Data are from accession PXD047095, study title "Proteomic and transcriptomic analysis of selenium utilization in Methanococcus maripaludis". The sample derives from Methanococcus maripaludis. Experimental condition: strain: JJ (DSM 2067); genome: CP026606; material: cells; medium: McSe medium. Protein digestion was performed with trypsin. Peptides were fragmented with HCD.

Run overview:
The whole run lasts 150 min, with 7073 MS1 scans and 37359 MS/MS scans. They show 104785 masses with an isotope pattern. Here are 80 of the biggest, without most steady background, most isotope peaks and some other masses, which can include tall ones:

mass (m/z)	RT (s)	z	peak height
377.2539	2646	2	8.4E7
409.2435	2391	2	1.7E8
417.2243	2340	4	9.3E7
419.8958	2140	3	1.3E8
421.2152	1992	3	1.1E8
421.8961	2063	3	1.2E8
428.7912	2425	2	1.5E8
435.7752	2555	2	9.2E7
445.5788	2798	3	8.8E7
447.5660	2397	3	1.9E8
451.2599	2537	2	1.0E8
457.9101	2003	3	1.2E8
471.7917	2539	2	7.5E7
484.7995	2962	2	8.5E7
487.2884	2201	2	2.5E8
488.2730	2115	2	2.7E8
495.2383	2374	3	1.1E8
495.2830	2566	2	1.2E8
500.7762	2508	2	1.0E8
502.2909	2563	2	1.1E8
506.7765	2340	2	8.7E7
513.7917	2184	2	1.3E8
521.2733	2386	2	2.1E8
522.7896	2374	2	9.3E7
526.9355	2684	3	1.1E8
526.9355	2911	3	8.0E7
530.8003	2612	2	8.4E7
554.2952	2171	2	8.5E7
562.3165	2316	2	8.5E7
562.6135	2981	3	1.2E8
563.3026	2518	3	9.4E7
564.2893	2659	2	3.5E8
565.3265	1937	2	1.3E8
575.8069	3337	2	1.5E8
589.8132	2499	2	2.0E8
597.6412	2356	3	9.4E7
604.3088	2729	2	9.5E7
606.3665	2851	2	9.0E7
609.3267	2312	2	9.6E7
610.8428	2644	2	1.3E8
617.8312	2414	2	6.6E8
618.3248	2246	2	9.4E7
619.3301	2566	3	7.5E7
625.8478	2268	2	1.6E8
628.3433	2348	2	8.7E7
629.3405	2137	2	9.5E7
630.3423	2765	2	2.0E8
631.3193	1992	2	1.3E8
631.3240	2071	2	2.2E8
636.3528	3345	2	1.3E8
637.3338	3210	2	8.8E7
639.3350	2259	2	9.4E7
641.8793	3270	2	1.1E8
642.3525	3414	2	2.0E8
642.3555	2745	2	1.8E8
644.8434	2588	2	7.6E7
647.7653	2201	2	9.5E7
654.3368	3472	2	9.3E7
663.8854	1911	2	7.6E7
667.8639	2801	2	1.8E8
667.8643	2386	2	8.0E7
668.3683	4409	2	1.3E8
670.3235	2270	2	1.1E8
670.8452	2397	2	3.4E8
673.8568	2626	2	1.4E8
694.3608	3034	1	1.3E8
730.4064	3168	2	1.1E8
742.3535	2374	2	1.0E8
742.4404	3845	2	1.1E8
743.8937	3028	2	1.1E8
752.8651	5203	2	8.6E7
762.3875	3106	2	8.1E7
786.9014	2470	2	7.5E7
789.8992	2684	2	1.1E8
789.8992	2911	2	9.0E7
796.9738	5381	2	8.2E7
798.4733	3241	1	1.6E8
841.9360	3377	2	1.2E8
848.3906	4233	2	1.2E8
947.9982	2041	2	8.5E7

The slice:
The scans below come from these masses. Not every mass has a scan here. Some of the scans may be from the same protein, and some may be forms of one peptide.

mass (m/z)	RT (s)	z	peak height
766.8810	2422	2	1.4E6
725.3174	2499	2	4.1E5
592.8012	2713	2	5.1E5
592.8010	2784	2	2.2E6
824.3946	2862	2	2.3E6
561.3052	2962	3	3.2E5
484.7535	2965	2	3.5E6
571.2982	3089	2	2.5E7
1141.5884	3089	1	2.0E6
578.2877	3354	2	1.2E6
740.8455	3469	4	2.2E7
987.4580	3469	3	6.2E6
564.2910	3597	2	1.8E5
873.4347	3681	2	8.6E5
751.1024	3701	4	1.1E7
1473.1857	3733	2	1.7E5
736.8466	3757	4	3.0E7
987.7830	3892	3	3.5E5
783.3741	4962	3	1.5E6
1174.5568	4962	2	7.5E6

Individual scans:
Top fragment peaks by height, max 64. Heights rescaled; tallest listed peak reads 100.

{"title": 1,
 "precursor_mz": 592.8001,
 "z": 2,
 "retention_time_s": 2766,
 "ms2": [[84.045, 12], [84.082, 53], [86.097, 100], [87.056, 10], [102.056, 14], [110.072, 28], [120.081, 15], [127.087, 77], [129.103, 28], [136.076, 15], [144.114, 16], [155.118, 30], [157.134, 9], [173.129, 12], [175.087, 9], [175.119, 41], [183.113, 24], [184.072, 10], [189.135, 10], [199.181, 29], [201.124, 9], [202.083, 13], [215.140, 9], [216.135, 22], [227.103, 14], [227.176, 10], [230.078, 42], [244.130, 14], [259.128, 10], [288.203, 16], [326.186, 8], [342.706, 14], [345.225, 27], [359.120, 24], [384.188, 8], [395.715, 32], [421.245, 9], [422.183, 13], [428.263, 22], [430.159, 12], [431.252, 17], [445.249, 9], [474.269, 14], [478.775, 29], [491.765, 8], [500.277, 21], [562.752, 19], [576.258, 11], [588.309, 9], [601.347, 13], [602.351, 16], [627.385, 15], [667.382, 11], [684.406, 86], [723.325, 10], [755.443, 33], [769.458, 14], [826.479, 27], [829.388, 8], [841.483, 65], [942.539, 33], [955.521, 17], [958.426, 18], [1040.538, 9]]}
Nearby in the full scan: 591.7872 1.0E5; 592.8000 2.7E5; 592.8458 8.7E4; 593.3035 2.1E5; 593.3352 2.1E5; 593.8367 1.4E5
Labelled peaks:
* 84.045 = immonium E-18
* 86.097 = immonium L/I
* 87.056 = a1
* 102.056 = immonium E
* 175.119 = y1
* 202.083 = a2
* 230.078 = b2
* 288.203 = y2
* 342.706 = y5^2+
* 359.120 = b3
* 430.159 = b4
* 474.269 = y3
* 667.382 = y5-17
* 684.406 = y5
* 755.443 = y6
* 826.479 = y7
* 955.521 = y8
Interpretation: NDEAAPLE[Carbamidomethyl]LR
Reliability: 0.75
Competing matches: none of these, 0.25
Source protein: Methyl-coenzyme M reductase subunit alpha (mcrA, A0A7J9PKB0), if the peptide is right

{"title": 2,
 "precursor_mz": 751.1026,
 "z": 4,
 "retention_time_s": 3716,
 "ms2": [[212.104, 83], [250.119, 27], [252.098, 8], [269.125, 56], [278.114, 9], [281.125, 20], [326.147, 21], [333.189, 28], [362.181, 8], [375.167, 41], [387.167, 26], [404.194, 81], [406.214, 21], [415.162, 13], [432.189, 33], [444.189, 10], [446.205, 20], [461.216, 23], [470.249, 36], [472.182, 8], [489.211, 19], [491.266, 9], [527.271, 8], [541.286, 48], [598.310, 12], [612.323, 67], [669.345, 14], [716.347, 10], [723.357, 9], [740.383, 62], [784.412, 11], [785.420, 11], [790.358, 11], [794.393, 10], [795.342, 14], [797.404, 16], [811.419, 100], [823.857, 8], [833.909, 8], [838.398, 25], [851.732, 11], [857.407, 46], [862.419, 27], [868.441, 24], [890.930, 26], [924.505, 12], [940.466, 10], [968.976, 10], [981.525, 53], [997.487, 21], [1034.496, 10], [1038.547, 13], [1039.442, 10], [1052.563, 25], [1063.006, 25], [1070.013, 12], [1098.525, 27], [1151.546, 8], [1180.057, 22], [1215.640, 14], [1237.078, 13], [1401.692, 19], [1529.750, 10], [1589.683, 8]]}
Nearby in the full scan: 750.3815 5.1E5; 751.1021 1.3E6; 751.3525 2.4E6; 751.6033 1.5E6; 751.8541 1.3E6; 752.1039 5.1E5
Labelled peaks:
* 212.104 = internal PN
* 250.119 = internal NY-28
* 252.098 = b3-17
* 269.125 = b3
* 278.114 = internal NY
* 333.189 = y3
* 362.181 = y7-17^2+
* 375.167 = internal PNY
* 404.194 = a4
* 406.214 = y8^2+
* 415.162 = b4-17
* 432.189 = b4
* 446.205 = internal PNYA
* 470.249 = y4
* 489.211 = internal NYPN
* 491.266 = y10^2+
* 541.286 = y5
* 612.323 = y6
* 723.357 = y7-17
* 740.383 = y7
* 794.393 = y8-17
* 811.419 = y8
* 857.407 = y24^3+
* 862.419 = y16^2+
* 890.930 = y17^2+
* 924.505 = y9
* 940.466 = y18^2+
* 981.525 = y10
* 997.487 = y19^2+
* 1039.442 = b19^2+
* 1052.563 = y11
* 1063.006 = y20^2+
* 1098.525 = y21^2+
* 1180.057 = y22^2+
* 1237.078 = y23^2+
* 1401.692 = y14
* 1529.750 = y15
Interpretation: GPNYPNYAMNVGH[Carbamidomethyl]QGEYAGIAQAAHSAR
Reliability: 0.70
Competing matches: none of these, 0.30
Source protein: Methyl-coenzyme M reductase subunit alpha (mcrA, A0A7J9PKB0), if the peptide is right

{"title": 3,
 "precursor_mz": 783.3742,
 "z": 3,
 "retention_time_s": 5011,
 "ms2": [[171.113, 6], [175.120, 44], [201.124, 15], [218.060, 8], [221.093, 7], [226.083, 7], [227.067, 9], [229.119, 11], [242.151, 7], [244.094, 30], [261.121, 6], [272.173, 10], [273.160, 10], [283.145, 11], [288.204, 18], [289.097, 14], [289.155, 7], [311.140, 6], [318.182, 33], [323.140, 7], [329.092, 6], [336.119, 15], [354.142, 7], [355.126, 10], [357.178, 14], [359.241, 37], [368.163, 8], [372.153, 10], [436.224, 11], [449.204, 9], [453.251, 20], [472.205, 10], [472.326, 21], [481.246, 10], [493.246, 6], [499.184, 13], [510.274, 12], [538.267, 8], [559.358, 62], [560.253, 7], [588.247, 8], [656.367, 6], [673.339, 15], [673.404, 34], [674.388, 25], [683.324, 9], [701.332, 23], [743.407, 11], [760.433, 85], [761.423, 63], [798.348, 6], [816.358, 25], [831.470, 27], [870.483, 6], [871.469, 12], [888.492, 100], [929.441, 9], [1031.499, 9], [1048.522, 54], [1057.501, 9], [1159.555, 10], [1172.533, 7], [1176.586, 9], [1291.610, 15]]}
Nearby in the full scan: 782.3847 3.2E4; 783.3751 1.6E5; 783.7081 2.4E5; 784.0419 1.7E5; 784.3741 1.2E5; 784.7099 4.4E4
Labelled peaks:
* 171.113 = b2
* 175.120 = y1
* 201.124 = internal SL
* 218.060 = internal C[Carbamidomethyl]G
* 221.093 = internal YG
* 229.119 = internal DL
* 242.151 = internal LQ
* 244.094 = internal QD
* 283.145 = internal FY-28
* 288.204 = y2
* 289.097 = internal QC[Carbamidomethyl]
* 311.140 = internal FY
* 318.182 = b3
* 336.119 = internal GYD
* 357.178 = internal DLQ
* 359.241 = y3
* 368.163 = internal GFY
* 372.153 = internal QDQ
* 449.204 = internal GYDL
* 453.251 = a4
* 472.205 = internal DLQD
* 472.326 = y4
* 481.246 = b4
* 499.184 = internal YGYD
* 510.274 = a5
* 538.267 = b5
* 559.358 = y5
* 673.339 = a6
* 673.404 = y6
* 683.324 = b6-18
* 701.332 = b6
* 743.407 = y7-17
* 760.433 = y7
* 798.348 = b7-18
* 816.358 = b7
* 831.470 = y8
* 870.483 = y9-18
* 871.469 = y9-17
* 888.492 = y9
* 929.441 = b8
* 1031.499 = y10-17
* 1048.522 = y10
* 1057.501 = b9
* 1159.555 = y11-17
* 1172.533 = b10
* 1176.586 = y11
* 1291.610 = y12
Interpretation: LGFYGYDLQDQC[Carbamidomethyl]GASNSLAIR
Reliability: 0.99
Source protein: Methyl-coenzyme M reductase subunit alpha (mcrA, A0A7J9PKB0)

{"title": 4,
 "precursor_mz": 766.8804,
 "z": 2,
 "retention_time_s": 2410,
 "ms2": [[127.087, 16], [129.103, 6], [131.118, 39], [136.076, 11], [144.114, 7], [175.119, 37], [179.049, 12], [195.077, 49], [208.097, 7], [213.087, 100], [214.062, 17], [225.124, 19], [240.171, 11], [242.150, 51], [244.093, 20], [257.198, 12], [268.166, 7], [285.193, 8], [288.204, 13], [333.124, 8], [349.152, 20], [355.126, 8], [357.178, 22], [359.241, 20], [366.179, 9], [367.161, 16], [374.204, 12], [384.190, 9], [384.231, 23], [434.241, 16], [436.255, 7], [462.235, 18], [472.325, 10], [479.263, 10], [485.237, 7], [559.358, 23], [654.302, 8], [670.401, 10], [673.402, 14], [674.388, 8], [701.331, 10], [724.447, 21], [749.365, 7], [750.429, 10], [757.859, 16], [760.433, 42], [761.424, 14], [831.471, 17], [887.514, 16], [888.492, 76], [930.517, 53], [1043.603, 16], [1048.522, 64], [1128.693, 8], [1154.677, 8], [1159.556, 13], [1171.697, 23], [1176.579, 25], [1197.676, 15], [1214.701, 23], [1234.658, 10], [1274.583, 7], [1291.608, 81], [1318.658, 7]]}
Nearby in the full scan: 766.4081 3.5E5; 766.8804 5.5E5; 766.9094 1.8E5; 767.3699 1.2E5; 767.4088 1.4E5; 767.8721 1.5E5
Compared with scan 3, the neutral mass is about 815.35 Da lighter. Recurring here: that scan's y5, y6, y7, y8, y9, y10, y11 and y12. Moved by the same mass: scan 3's b9 to 242.150 (b2 here), b10 to 357.178 (b3 here).
Labelled peaks:
* 175.119 = y1
* 225.124 = b2-17
* 242.150 = b2
* 244.093 = internal QD
* 288.204 = y2
* 357.178 = b3
* 359.241 = y3
* 472.325 = y4
* 485.237 = b4
* 559.358 = y5
* 673.402 = y6
* 701.331 = y13-18^2+
* 760.433 = y7
* 831.471 = y8
* 888.492 = y9
* 1048.522 = y10
* 1159.556 = y11-17
* 1176.579 = y11
* 1274.583 = y12-17
* 1291.608 = y12
Interpretation: LQDQC[Carbamidomethyl]GASNSLAIR
Reliability: 0.99
Source protein: Methyl-coenzyme M reductase subunit alpha (mcrA, A0A7J9PKB0)

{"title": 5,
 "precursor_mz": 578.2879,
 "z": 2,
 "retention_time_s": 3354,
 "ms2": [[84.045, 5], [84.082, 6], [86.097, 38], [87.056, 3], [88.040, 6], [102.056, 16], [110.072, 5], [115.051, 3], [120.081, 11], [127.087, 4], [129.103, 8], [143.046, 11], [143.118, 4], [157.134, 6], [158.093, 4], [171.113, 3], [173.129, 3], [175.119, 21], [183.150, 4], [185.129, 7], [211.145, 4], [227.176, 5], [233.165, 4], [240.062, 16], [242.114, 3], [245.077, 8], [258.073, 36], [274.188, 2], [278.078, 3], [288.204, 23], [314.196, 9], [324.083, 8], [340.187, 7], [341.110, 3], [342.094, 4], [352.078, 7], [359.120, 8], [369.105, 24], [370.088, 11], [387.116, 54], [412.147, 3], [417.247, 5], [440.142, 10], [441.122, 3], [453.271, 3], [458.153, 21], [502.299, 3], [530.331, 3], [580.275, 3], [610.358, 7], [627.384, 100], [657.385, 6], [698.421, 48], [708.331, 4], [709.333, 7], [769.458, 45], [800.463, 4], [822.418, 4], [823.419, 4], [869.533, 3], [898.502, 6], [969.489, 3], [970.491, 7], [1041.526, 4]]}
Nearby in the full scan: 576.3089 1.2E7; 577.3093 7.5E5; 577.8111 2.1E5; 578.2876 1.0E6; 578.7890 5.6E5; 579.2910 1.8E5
Labelled peaks:
* 84.045 = immonium E-18
* 86.097 = immonium L/I
* 87.056 = immonium N
* 88.040 = immonium D
* 102.056 = immonium E
* 115.051 = a1
* 143.046 = b1
* 158.093 = y1-17
* 175.119 = y1
* 183.150 = internal PL-28
* 211.145 = internal PL
* 240.062 = b2-18
* 245.077 = internal DE
* 258.073 = b2
* 288.204 = y2
* 314.196 = y5^2+
* 340.187 = internal PLE
* 359.120 = a3
* 369.105 = b3-18
* 370.088 = b3-17
* 387.116 = b3
* 417.247 = y3
* 440.142 = b4-18
* 441.122 = b4-17
* 453.271 = internal PLEL
* 458.153 = b4
* 530.331 = y4
* 610.358 = y5-17
* 627.384 = y5
* 698.421 = y6
* 769.458 = y7
* 898.502 = y8
Interpretation: [Formyl]-NDEAAPLELR
Reliability: 0.30
Competing matches: none of these, 0.70
Source protein: Methyl-coenzyme M reductase subunit alpha (mcrA, A0A7J9PKB0), if the peptide is right

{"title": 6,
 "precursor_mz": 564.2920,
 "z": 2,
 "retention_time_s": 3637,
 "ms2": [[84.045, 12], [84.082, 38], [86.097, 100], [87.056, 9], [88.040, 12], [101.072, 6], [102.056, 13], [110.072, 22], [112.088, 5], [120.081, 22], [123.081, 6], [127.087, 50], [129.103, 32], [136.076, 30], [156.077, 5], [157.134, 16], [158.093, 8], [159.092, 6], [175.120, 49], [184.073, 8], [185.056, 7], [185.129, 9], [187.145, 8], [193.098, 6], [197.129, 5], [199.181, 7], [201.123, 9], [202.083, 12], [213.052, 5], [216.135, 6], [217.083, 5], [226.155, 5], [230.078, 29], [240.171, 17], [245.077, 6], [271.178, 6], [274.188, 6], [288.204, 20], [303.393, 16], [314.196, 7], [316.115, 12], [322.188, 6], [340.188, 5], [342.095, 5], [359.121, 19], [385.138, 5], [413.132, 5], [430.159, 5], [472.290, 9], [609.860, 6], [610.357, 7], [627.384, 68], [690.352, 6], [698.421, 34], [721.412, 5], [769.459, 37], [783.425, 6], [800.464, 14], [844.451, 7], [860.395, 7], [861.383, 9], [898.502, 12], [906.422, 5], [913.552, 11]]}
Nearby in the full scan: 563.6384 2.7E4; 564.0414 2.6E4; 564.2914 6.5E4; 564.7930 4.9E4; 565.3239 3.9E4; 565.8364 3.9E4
Labelled peaks:
* 84.045 = immonium E-18
* 86.097 = immonium L/I
* 87.056 = a1
* 88.040 = immonium D
* 102.056 = immonium E
* 112.088 = immonium R-17
* 158.093 = y1-17
* 175.120 = y1
* 202.083 = a2
* 213.052 = b2-17
* 217.083 = internal DE-28
* 230.078 = b2
* 245.077 = internal DE
* 271.178 = y2-17
* 288.204 = y2
* 314.196 = y5^2+
* 316.115 = internal DEA
* 340.188 = internal PLE
* 342.095 = b3-17
* 359.121 = b3
* 413.132 = b4-17
* 430.159 = b4
* 610.357 = y5-17
* 627.384 = y5
* 698.421 = y6
* 769.459 = y7
* 898.502 = y8
Interpretation: NDEAAPLELR
Reliability: 0.99
Source protein: Methyl-coenzyme M reductase subunit alpha (mcrA, A0A7J9PKB0)

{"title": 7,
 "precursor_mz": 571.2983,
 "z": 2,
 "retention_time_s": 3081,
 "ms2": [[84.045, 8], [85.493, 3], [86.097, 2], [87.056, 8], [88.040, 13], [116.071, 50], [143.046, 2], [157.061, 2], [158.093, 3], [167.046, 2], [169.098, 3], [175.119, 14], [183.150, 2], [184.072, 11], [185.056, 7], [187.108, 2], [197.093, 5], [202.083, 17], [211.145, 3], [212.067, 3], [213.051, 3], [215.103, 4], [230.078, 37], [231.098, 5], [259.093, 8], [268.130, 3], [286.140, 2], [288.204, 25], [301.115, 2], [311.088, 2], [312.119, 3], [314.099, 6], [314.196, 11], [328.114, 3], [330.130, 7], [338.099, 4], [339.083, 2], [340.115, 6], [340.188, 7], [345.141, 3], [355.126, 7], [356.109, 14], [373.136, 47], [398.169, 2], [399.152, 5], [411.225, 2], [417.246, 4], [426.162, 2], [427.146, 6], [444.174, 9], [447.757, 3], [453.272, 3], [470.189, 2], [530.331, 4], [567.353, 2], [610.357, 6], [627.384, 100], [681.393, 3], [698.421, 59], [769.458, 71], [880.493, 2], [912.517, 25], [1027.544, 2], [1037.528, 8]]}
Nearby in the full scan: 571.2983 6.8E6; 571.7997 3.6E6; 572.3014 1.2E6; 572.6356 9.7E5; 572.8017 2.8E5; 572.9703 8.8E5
Against scan 6, this peptide measures about 14.01 Da heavier. The peaks in common include that scan's b2, y1, y2, y5, y5^2+, y6 and y7. Moved by the same mass: that scan's b3 to 373.136, b4 to 444.174, y8 to 912.517.
Labelled peaks:
* 84.045 = immonium E-18
* 86.097 = immonium L/I
* 87.056 = a1
* 88.040 = immonium D
* 158.093 = y1-17
* 169.098 = internal AP
* 175.119 = y1
* 183.150 = internal PL-28
* 187.108 = internal E[Methyl]A-28
* 197.093 = internal E[Methyl]A-18
* 202.083 = a2
* 211.145 = internal PL
* 212.067 = b2-18
* 213.051 = b2-17
* 215.103 = internal E[Methyl]A
* 230.078 = b2
* 231.098 = internal DE[Methyl]-28
* 259.093 = internal DE[Methyl]
* 268.130 = internal E[Methyl]AA-18
* 286.140 = internal E[Methyl]AA
* 288.204 = y2
* 312.119 = internal DE[Methyl]A-18
* 314.196 = y5^2+
* 330.130 = internal DE[Methyl]A
* 340.188 = internal PLE
* 345.141 = a3
* 355.126 = b3-18
* 356.109 = b3-17
* 373.136 = b3
* 411.225 = internal APLE
* 417.246 = y3
* 426.162 = b4-18
* 427.146 = b4-17
* 444.174 = b4
* 447.757 = y8-18^2+
* 453.272 = internal PLEL
* 530.331 = y4
* 610.357 = y5-17
* 627.384 = y5
* 681.393 = y6-17
* 698.421 = y6
* 769.458 = y7
* 912.517 = y8
* 1027.544 = y9
Interpretation: NDE[Methyl]AAPLELR
Reliability: 0.90
Source protein: Methyl-coenzyme M reductase subunit alpha (mcrA, A0A7J9PKB0)

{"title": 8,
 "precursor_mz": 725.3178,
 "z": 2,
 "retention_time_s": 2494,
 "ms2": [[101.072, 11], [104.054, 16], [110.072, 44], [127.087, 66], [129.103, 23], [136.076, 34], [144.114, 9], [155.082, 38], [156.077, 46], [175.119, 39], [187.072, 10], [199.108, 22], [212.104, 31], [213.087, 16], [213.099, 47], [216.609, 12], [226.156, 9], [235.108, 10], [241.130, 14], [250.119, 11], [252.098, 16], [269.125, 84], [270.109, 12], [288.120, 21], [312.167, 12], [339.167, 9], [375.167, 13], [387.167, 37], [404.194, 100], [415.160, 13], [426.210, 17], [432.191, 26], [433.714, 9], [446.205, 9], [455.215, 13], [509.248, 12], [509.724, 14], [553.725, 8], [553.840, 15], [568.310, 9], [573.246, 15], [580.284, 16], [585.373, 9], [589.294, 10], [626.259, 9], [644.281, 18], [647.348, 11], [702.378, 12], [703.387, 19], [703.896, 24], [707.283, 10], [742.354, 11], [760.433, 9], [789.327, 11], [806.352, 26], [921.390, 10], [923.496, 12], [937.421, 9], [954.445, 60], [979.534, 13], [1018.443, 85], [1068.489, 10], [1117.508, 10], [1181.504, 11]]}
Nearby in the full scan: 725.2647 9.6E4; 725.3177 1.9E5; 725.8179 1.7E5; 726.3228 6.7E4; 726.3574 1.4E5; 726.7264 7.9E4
Labelled peaks:
* 104.054 = immonium M
* 110.072 = immonium H
* 127.087 = a2
* 136.076 = immonium Y
* 155.082 = b2
* 156.077 = y1
* 212.104 = internal PN
* 213.099 = y2
* 235.108 = internal YA
* 241.130 = a3
* 252.098 = b3-17
* 269.125 = b3
* 312.167 = y3
* 375.167 = internal PNY
* 404.194 = a4
* 415.160 = b4-17
* 426.210 = y4
* 432.191 = b4
* 446.205 = internal PNYA
* 509.248 = y5-64
* 509.724 = y9^2+
* 573.246 = y5
* 580.284 = y6-64
* 626.259 = b6-17
* 644.281 = y6
* 707.283 = internal PNYAM[Oxidation]N
* 789.327 = b7-17
* 806.352 = b7
* 921.390 = y8
* 954.445 = y9-64
* 1018.443 = y9
* 1117.508 = y10-64
* 1181.504 = y10
Interpretation: GPNYPNYAM[Oxidation]NVGH
Reliability: 0.99
Source protein: Methyl-coenzyme M reductase subunit alpha (mcrA, A0A7J9PKB0)

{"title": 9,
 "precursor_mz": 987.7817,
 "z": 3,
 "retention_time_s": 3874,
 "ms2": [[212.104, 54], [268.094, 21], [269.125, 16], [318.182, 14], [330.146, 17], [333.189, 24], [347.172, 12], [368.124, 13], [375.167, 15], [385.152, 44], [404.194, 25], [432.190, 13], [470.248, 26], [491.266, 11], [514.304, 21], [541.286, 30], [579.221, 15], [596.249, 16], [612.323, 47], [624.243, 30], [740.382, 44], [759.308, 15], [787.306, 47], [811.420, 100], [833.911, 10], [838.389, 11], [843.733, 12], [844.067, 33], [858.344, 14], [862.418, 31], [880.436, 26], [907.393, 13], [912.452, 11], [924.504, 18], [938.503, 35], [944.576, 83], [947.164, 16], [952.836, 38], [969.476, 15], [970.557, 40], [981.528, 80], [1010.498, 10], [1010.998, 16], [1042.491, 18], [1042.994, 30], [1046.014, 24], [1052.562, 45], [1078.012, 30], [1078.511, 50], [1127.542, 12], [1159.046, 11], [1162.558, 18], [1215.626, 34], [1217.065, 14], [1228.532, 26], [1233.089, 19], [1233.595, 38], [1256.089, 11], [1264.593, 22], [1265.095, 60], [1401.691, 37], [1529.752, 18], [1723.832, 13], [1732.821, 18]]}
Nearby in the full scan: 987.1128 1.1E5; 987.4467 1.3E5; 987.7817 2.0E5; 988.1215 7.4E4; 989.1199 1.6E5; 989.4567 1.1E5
Labelled peaks:
* 212.104 = internal PN
* 269.125 = b3
* 333.189 = y3
* 375.167 = internal PNY
* 404.194 = a4
* 432.190 = b4
* 470.248 = y4
* 491.266 = y10^2+
* 541.286 = y5
* 612.323 = y6
* 740.382 = y7
* 811.420 = y8
* 833.911 = y16^2+
* 862.418 = y17^2+
* 924.504 = y9
* 969.476 = y19^2+
* 981.528 = y10
* 1042.994 = y20^2+
* 1052.562 = y11
* 1078.511 = y21^2+
* 1215.626 = y12
* 1217.065 = y23^2+
* 1401.691 = y14
* 1529.752 = y15
* 1723.832 = y17
Interpretation: GPNYPNYAM[Oxidation]N[Deamidated]VGHQGEYAGIAQAAHSAR
Reliability: 0.40
Competing matches: GPNYPNYAM[Oxidation]NVGHQGEYAGIAQAAHSAR isolated at M+1, 0.25; GPNYPN[Deamidated]YAM[Oxidation]NVGHQGEYAGIAQAAHSAR, 0.25
Source protein: Methyl-coenzyme M reductase subunit alpha (mcrA, A0A7J9PKB0)

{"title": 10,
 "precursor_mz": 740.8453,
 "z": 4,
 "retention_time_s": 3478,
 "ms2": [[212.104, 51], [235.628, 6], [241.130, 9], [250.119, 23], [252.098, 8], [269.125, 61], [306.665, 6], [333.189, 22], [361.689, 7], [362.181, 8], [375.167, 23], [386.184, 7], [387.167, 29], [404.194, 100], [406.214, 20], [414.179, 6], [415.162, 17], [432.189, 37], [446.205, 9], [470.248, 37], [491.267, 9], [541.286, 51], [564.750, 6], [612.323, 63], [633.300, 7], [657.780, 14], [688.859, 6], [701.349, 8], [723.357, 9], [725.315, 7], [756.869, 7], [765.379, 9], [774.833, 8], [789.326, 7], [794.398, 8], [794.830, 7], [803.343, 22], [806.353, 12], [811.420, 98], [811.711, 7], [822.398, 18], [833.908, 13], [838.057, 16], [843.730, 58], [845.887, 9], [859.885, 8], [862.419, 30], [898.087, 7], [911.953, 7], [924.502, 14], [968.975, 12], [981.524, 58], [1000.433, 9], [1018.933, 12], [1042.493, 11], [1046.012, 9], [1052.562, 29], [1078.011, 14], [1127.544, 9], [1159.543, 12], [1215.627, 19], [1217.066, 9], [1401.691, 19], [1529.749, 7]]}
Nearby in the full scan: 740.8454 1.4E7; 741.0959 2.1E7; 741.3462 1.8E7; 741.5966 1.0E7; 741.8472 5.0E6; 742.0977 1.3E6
Against scan 8, this peptide measures about 1510.73 Da heavier. The peaks in common include that scan's b3, b4 and b7.
Labelled peaks:
* 212.104 = internal PN
* 235.628 = y4^2+
* 241.130 = a3
* 252.098 = b3-17
* 269.125 = b3
* 306.665 = y6^2+
* 333.189 = y3
* 361.689 = y7-18^2+
* 362.181 = y7-17^2+
* 375.167 = internal PNY
* 404.194 = a4
* 406.214 = y8^2+
* 414.179 = b4-18
* 415.162 = b4-17
* 432.189 = b4
* 446.205 = internal PNYA
* 470.248 = y4
* 491.267 = y10^2+
* 541.286 = y5
* 612.323 = y6
* 701.349 = y14^2+
* 723.357 = y7-17
* 756.869 = y15-17^2+
* 765.379 = y15^2+
* 789.326 = b7-17
* 794.398 = y8-17
* 806.353 = b7
* 811.420 = y8
* 833.908 = y16^2+
* 843.730 = y24^3+
* 862.419 = y17^2+
* 898.087 = y25^3+
* 911.953 = y18^2+
* 924.502 = y9
* 968.975 = y19^2+
* 981.524 = y10
* 1018.933 = b19^2+
* 1042.493 = y20^2+
* 1046.012 = y21-64^2+
* 1052.562 = y11
* 1078.011 = y21^2+
* 1127.544 = y22-64^2+
* 1159.543 = y22^2+
* 1215.627 = y12
* 1401.691 = y14
* 1529.749 = y15
Interpretation: GPNYPNYAM[Oxidation]NVGHQGEYAGIAQAAHSAR
Reliability: 0.99
Source protein: Methyl-coenzyme M reductase subunit alpha (mcrA, A0A7J9PKB0)

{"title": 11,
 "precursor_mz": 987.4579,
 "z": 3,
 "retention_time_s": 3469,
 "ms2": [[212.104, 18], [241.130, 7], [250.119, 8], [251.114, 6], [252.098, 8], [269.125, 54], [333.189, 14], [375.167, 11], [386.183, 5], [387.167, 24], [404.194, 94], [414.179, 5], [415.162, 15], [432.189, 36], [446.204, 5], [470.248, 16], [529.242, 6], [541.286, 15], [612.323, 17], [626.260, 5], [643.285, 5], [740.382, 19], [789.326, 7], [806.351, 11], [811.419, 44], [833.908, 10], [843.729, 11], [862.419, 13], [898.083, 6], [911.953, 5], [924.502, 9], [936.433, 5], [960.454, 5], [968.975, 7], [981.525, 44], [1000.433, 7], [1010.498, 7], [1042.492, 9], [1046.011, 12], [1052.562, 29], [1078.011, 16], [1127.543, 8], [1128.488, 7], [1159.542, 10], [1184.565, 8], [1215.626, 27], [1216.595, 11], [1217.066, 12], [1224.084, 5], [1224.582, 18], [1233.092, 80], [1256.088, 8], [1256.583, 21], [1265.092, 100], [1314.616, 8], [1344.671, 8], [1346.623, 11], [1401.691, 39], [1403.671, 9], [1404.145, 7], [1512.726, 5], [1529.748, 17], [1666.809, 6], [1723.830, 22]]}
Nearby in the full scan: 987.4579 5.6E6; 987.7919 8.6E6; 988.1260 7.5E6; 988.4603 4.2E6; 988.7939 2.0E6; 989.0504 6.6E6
Same neutral mass as scan 10, at another charge and at about the same time. Shared peaks include scan 10's y16^2+, y17^2+, y18^2+, y19^2+, y20^2+, y21^2+, y22^2+ and y25^3+.
Labelled peaks:
* 212.104 = internal PN
* 241.130 = a3
* 251.114 = b3-18
* 252.098 = b3-17
* 269.125 = b3
* 333.189 = y3
* 375.167 = internal PNY
* 404.194 = a4
* 414.179 = b4-18
* 415.162 = b4-17
* 432.189 = b4
* 446.204 = internal PNYA
* 470.248 = y4
* 529.242 = b5
* 541.286 = y5
* 612.323 = y6
* 626.260 = b6-17
* 643.285 = b6
* 740.382 = y7
* 789.326 = b7-17
* 806.351 = b7
* 811.419 = y8
* 833.908 = y16^2+
* 862.419 = y17^2+
* 898.083 = y25^3+
* 911.953 = y18^2+
* 924.502 = y9
* 960.454 = y19-17^2+
* 968.975 = y19^2+
* 981.525 = y10
* 1010.498 = y20-64^2+
* 1042.492 = y20^2+
* 1046.011 = y21-64^2+
* 1052.562 = y11
* 1078.011 = y21^2+
* 1127.543 = y22-64^2+
* 1159.542 = y22^2+
* 1215.626 = y12
* 1233.092 = y24-64^2+
* 1256.088 = y24-18^2+
* 1256.583 = y24-17^2+
* 1265.092 = y24^2+
* 1314.616 = y25-64^2+
* 1344.671 = y13
* 1346.623 = y25^2+
* 1401.691 = y14
* 1512.726 = y15-17
* 1529.748 = y15
* 1666.809 = y16
* 1723.830 = y17
Interpretation: GPNYPNYAM[Oxidation]NVGHQGEYAGIAQAAHSAR
Reliability: 0.99
Source protein: Methyl-coenzyme M reductase subunit alpha (mcrA, A0A7J9PKB0)

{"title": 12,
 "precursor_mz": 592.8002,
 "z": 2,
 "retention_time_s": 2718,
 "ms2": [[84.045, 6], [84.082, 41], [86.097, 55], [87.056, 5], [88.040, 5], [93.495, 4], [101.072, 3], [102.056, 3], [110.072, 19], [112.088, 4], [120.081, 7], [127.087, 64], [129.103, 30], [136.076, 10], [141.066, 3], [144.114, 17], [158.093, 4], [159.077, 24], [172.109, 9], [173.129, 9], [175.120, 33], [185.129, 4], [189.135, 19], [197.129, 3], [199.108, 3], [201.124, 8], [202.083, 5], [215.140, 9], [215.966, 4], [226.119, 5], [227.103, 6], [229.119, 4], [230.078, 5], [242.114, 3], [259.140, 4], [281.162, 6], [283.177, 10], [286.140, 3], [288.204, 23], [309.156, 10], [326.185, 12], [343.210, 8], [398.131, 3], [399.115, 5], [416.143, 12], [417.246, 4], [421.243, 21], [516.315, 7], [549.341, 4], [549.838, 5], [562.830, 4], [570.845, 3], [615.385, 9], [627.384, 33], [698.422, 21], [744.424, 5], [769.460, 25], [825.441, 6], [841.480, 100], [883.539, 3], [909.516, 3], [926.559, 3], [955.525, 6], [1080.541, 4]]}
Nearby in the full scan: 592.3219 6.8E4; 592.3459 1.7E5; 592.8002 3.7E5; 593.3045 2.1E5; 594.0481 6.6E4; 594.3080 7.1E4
Relative to scan 6, this peptide measures about 57.02 Da heavier. Shared peaks include scan 6's b2, y1, y2, y5, y6 and y7. Shifted by that mass: scan 6's b3 to 416.143, y8 to 955.525.
Labelled peaks:
* 84.045 = immonium E-18
* 86.097 = immonium L/I
* 87.056 = a1
* 88.040 = immonium D
* 102.056 = immonium E
* 112.088 = immonium R-17
* 158.093 = y1-17
* 175.120 = y1
* 202.083 = a2
* 230.078 = b2
* 288.204 = y2
* 398.131 = b3-18
* 399.115 = b3-17
* 416.143 = b3
* 417.246 = y3
* 627.384 = y5
* 698.422 = y6
* 769.460 = y7
* 955.525 = y8
Interpretation: NDE[Carbamidomethyl]AAPLELR
Reliability: 0.90
Source protein: Methyl-coenzyme M reductase subunit alpha (mcrA, A0A7J9PKB0)

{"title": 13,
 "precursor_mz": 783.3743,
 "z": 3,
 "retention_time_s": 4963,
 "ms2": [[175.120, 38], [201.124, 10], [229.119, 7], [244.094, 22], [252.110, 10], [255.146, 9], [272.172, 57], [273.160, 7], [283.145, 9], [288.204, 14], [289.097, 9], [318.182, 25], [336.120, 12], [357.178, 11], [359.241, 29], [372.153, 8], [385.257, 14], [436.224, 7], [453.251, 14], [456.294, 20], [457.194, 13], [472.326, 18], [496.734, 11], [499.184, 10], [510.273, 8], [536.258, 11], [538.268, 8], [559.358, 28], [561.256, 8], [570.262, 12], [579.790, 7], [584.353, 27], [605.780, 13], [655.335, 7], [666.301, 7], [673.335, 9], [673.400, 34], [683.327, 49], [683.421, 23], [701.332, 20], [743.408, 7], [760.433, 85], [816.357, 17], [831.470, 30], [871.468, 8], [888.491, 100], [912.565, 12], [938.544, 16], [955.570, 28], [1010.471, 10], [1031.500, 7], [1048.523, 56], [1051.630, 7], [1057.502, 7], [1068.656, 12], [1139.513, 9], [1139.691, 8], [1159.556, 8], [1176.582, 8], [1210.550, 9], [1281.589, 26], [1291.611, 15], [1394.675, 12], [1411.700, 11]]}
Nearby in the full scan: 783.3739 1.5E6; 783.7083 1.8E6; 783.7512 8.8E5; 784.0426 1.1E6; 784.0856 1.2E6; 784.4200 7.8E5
The same precursor as scan 3. The peaks in common include scan 3's y5, y6, y7, y8, y9, y10, y11 and y12.
Labelled peaks:
* 175.120 = y1
* 201.124 = internal SL
* 229.119 = internal DL
* 244.094 = internal QD
* 288.204 = y2
* 289.097 = internal QC[Carbamidomethyl]
* 318.182 = b3
* 336.120 = internal GYD
* 357.178 = internal DLQ
* 359.241 = y3
* 372.153 = internal QDQ
* 472.326 = y4
* 499.184 = internal YGYD
* 510.273 = a5
* 538.268 = b5
* 559.358 = y5
* 579.790 = y11-18^2+
* 673.335 = a6
* 673.400 = y6
* 683.327 = b6-18
* 701.332 = b6
* 743.408 = y7-17
* 760.433 = y7
* 816.357 = b7
* 831.470 = y8
* 871.468 = y9-17
* 888.491 = y9
* 1031.500 = y10-17
* 1048.523 = y10
* 1057.502 = b9
* 1159.556 = y11-17
* 1176.582 = y11
* 1291.611 = y12
Interpretation: LGFYGYDLQDQC[Carbamidomethyl]GASNSLAIR
Reliability: 0.99
Source protein: Methyl-coenzyme M reductase subunit alpha (mcrA, A0A7J9PKB0)

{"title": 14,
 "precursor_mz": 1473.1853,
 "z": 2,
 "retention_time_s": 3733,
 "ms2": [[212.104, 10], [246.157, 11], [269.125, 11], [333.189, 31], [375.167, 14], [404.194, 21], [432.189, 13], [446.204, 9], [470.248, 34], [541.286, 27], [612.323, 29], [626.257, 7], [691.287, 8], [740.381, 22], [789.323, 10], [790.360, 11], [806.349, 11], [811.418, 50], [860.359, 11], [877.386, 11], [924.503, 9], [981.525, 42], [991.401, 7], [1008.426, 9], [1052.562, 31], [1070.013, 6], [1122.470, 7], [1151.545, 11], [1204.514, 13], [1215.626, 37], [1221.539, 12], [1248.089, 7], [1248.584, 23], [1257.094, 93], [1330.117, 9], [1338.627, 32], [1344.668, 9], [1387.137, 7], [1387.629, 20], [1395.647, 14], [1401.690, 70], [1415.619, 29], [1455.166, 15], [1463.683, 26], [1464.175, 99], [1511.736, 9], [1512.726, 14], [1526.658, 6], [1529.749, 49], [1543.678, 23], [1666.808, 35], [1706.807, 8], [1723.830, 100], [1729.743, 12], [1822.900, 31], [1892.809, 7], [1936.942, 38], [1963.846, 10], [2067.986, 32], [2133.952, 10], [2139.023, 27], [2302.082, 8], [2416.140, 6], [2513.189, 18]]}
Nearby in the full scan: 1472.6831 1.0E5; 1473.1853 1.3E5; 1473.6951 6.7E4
Labelled peaks:
* 212.104 = internal PN
* 246.157 = y2
* 269.125 = b3
* 333.189 = y3
* 375.167 = internal PNY
* 404.194 = a4
* 432.189 = b4
* 446.204 = internal PNYA
* 470.248 = y4
* 541.286 = y5
* 612.323 = y6
* 626.257 = b6-17
* 691.287 = internal PNYAMN
* 740.381 = y7
* 789.323 = b7-17
* 806.349 = b7
* 811.418 = y8
* 860.359 = b8-17
* 877.386 = b8
* 924.503 = y9
* 981.525 = y10
* 991.401 = b9-17
* 1008.426 = b9
* 1052.562 = y11
* 1070.013 = y21^2+
* 1122.470 = b10
* 1151.545 = y22^2+
* 1204.514 = b11-17
* 1215.626 = y12
* 1221.539 = b11
* 1248.089 = y24-18^2+
* 1248.584 = y24-17^2+
* 1257.094 = y24^2+
* 1330.117 = y25-17^2+
* 1338.627 = y25^2+
* 1344.668 = y13
* 1387.137 = y26-17^2+
* 1387.629 = a13
* 1395.647 = y26^2+
* 1401.690 = y14
* 1415.619 = b13
* 1463.683 = precursor-18^2+
* 1464.175 = precursor-17^2+
* 1511.736 = y15-18
* 1512.726 = y15-17
* 1526.658 = b14-17
* 1529.749 = y15
* 1543.678 = b14
* 1666.808 = y16
* 1706.807 = y17-17
* 1723.830 = y17
* 1729.743 = b16
* 1822.900 = y18
* 1892.809 = b17
* 1936.942 = y19
* 1963.846 = b18
* 2067.986 = y20
* 2133.952 = b20
* 2139.023 = y21
* 2302.082 = y22
* 2416.140 = y23
* 2513.189 = y24
Interpretation: GPNYPNYAMNVGHQGEYAGIAQAAHSAR isolated at M+1
Reliability: 0.99
Source protein: Methyl-coenzyme M reductase subunit alpha (mcrA, A0A7J9PKB0)

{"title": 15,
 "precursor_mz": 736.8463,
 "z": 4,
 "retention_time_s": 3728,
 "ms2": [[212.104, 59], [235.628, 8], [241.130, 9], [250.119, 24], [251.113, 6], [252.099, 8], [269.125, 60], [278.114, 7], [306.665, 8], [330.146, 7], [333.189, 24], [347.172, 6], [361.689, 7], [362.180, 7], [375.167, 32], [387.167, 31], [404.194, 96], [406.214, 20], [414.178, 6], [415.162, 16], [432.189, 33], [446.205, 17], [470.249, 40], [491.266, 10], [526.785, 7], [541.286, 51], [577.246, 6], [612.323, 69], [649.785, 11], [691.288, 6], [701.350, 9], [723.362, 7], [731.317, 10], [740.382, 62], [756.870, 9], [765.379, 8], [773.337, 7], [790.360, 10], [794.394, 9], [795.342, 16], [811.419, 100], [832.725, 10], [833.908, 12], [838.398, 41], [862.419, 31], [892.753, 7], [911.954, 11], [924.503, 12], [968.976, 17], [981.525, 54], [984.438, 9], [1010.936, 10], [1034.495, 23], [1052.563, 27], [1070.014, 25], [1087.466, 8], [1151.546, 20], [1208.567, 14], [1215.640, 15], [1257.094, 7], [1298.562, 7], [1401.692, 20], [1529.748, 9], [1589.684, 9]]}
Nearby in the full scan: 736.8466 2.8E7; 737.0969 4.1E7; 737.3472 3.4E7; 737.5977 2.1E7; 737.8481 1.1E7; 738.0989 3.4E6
Against scan 11, this peptide measures about 16.00 Da lighter. Shared peaks include scan 11's y10, y11, y14, y15, y16^2+, y17^2+, y18^2+ and y19^2+. Moved by the same mass, divided by the ion's charge: that scan's y20^2+ to 1034.495, y21^2+ to 1070.014, y22^2+ to 1151.546, y24^2+ to 1257.094, y25^3+ to 892.753.
Labelled peaks:
* 212.104 = internal PN
* 235.628 = y4^2+
* 241.130 = a3
* 250.119 = internal NY-28
* 251.113 = b3-18
* 252.099 = b3-17
* 269.125 = b3
* 278.114 = internal NY
* 306.665 = y6^2+
* 333.189 = y3
* 361.689 = y7-18^2+
* 362.180 = y7-17^2+
* 375.167 = internal PNY
* 404.194 = a4
* 406.214 = y8^2+
* 414.178 = b4-18
* 415.162 = b4-17
* 432.189 = b4
* 446.205 = internal PNYA
* 470.249 = y4
* 491.266 = y10^2+
* 526.785 = y11^2+
* 541.286 = y5
* 577.246 = internal PNYAM
* 612.323 = y6
* 691.288 = internal PNYAMN
* 701.350 = y14^2+
* 723.362 = y7-17
* 740.382 = y7
* 756.870 = y15-17^2+
* 765.379 = y15^2+
* 794.394 = y8-17
* 811.419 = y8
* 833.908 = y16^2+
* 838.398 = y24^3+
* 862.419 = y17^2+
* 892.753 = y25^3+
* 911.954 = y18^2+
* 924.503 = y9
* 968.976 = y19^2+
* 981.525 = y10
* 1010.936 = b19^2+
* 1034.495 = y20^2+
* 1052.563 = y11
* 1070.014 = y21^2+
* 1151.546 = y22^2+
* 1208.567 = y23^2+
* 1257.094 = y24^2+
* 1401.692 = y14
* 1529.748 = y15
Interpretation: GPNYPNYAMNVGHQGEYAGIAQAAHSAR
Reliability: 0.99
Source protein: Methyl-coenzyme M reductase subunit alpha (mcrA, A0A7J9PKB0)

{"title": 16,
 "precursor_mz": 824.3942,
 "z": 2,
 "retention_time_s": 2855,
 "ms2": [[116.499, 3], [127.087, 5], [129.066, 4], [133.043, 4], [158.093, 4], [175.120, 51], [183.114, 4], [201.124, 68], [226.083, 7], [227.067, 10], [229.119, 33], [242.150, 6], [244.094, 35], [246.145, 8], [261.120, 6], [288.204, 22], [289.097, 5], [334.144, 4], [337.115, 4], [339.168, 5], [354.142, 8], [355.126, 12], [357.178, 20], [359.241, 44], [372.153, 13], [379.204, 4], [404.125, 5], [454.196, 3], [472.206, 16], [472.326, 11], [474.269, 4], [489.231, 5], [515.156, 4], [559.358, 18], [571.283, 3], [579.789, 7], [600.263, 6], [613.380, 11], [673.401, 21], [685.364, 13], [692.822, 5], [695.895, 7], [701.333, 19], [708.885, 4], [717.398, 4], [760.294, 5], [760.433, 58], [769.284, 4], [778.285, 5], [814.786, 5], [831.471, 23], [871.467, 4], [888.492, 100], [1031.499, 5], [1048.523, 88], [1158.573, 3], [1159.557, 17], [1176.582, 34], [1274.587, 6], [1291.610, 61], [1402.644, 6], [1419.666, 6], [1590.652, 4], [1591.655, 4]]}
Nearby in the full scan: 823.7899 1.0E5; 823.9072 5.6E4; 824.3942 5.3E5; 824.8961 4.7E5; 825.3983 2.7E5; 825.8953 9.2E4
Compared with scan 4, the neutral mass is about 115.03 Da heavier. Shared peaks include scan 4's y5, y6, y7, y8, y9, y10, y11 and y12. Shifted by that mass: that scan's b2 to 357.178 (b3 here), b3 to 472.206 (b4 here), b4 to 600.263 (b5 here).
Labelled peaks:
* 129.066 = internal GA
* 133.043 = immonium C(cam)
* 158.093 = y1-17
* 175.120 = y1
* 201.124 = a2
* 229.119 = b2
* 242.150 = internal LQ
* 244.094 = internal QD
* 288.204 = y2
* 289.097 = internal QC[Carbamidomethyl]
* 339.168 = b3-18
* 357.178 = b3
* 359.241 = y3
* 372.153 = internal QDQ
* 404.125 = internal DQC[Carbamidomethyl]
* 454.196 = b4-18
* 472.206 = b4
* 472.326 = y4
* 559.358 = y5
* 579.789 = y11-18^2+
* 600.263 = b5
* 673.401 = y6
* 701.333 = y13-18^2+
* 760.294 = b6
* 760.433 = y7
* 831.471 = y8
* 871.467 = y9-17
* 888.492 = y9
* 1031.499 = y10-17
* 1048.523 = y10
* 1158.573 = y11-18
* 1159.557 = y11-17
* 1176.582 = y11
* 1274.587 = y12-17
* 1291.610 = y12
* 1402.644 = y13-17
* 1419.666 = y13
Interpretation: DLQDQC[Carbamidomethyl]GASNSLAIR
Reliability: 0.99
Source protein: Methyl-coenzyme M reductase subunit alpha (mcrA, A0A7J9PKB0)

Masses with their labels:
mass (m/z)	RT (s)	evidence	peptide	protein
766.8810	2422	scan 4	LQDQC[Carbamidomethyl]GASNSLAIR	mcrA
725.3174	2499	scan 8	GPNYPNYAM[Oxidation]NVGH	mcrA
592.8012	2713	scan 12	NDE[Carbamidomethyl]AAPLELR	mcrA
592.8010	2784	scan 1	NDEAAPLE[Carbamidomethyl]LR (uncertain)	mcrA, if the peptide is right
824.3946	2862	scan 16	DLQDQC[Carbamidomethyl]GASNSLAIR	mcrA
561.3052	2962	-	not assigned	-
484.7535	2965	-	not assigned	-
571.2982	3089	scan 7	NDE[Methyl]AAPLELR	mcrA
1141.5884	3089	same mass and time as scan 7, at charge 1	NDE[Methyl]AAPLELR	mcrA
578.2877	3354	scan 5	[Formyl]-NDEAAPLELR (only a guess)	mcrA, if the peptide is right
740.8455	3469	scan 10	GPNYPNYAM[Oxidation]NVGHQGEYAGIAQAAHSAR	mcrA
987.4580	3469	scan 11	GPNYPNYAM[Oxidation]NVGHQGEYAGIAQAAHSAR	mcrA
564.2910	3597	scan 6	NDEAAPLELR	mcrA
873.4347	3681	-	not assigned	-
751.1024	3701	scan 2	GPNYPNYAMNVGH[Carbamidomethyl]QGEYAGIAQAAHSAR (uncertain)	mcrA, if the peptide is right
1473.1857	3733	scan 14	GPNYPNYAMNVGHQGEYAGIAQAAHSAR isolated at M+1	mcrA
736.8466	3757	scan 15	GPNYPNYAMNVGHQGEYAGIAQAAHSAR	mcrA
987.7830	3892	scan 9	GPNYPNYAM[Oxidation]N[Deamidated]VGHQGEYAGIAQAAHSAR (modification uncertain)	mcrA
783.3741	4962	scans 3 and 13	LGFYGYDLQDQC[Carbamidomethyl]GASNSLAIR	mcrA
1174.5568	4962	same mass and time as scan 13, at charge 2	LGFYGYDLQDQC[Carbamidomethyl]GASNSLAIR	mcrA

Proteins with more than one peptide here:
- Scans 3, 4, 6, 7, 8, 9, 10, 11, 12, 13, 14, 15 and 16: 6 peptides of Methyl-coenzyme M reductase subunit alpha (mcrA, A0A7J9PKB0). These scans cover residues 444-502 of its 553 residues. Scans 1, 2 and 5 may belong here too.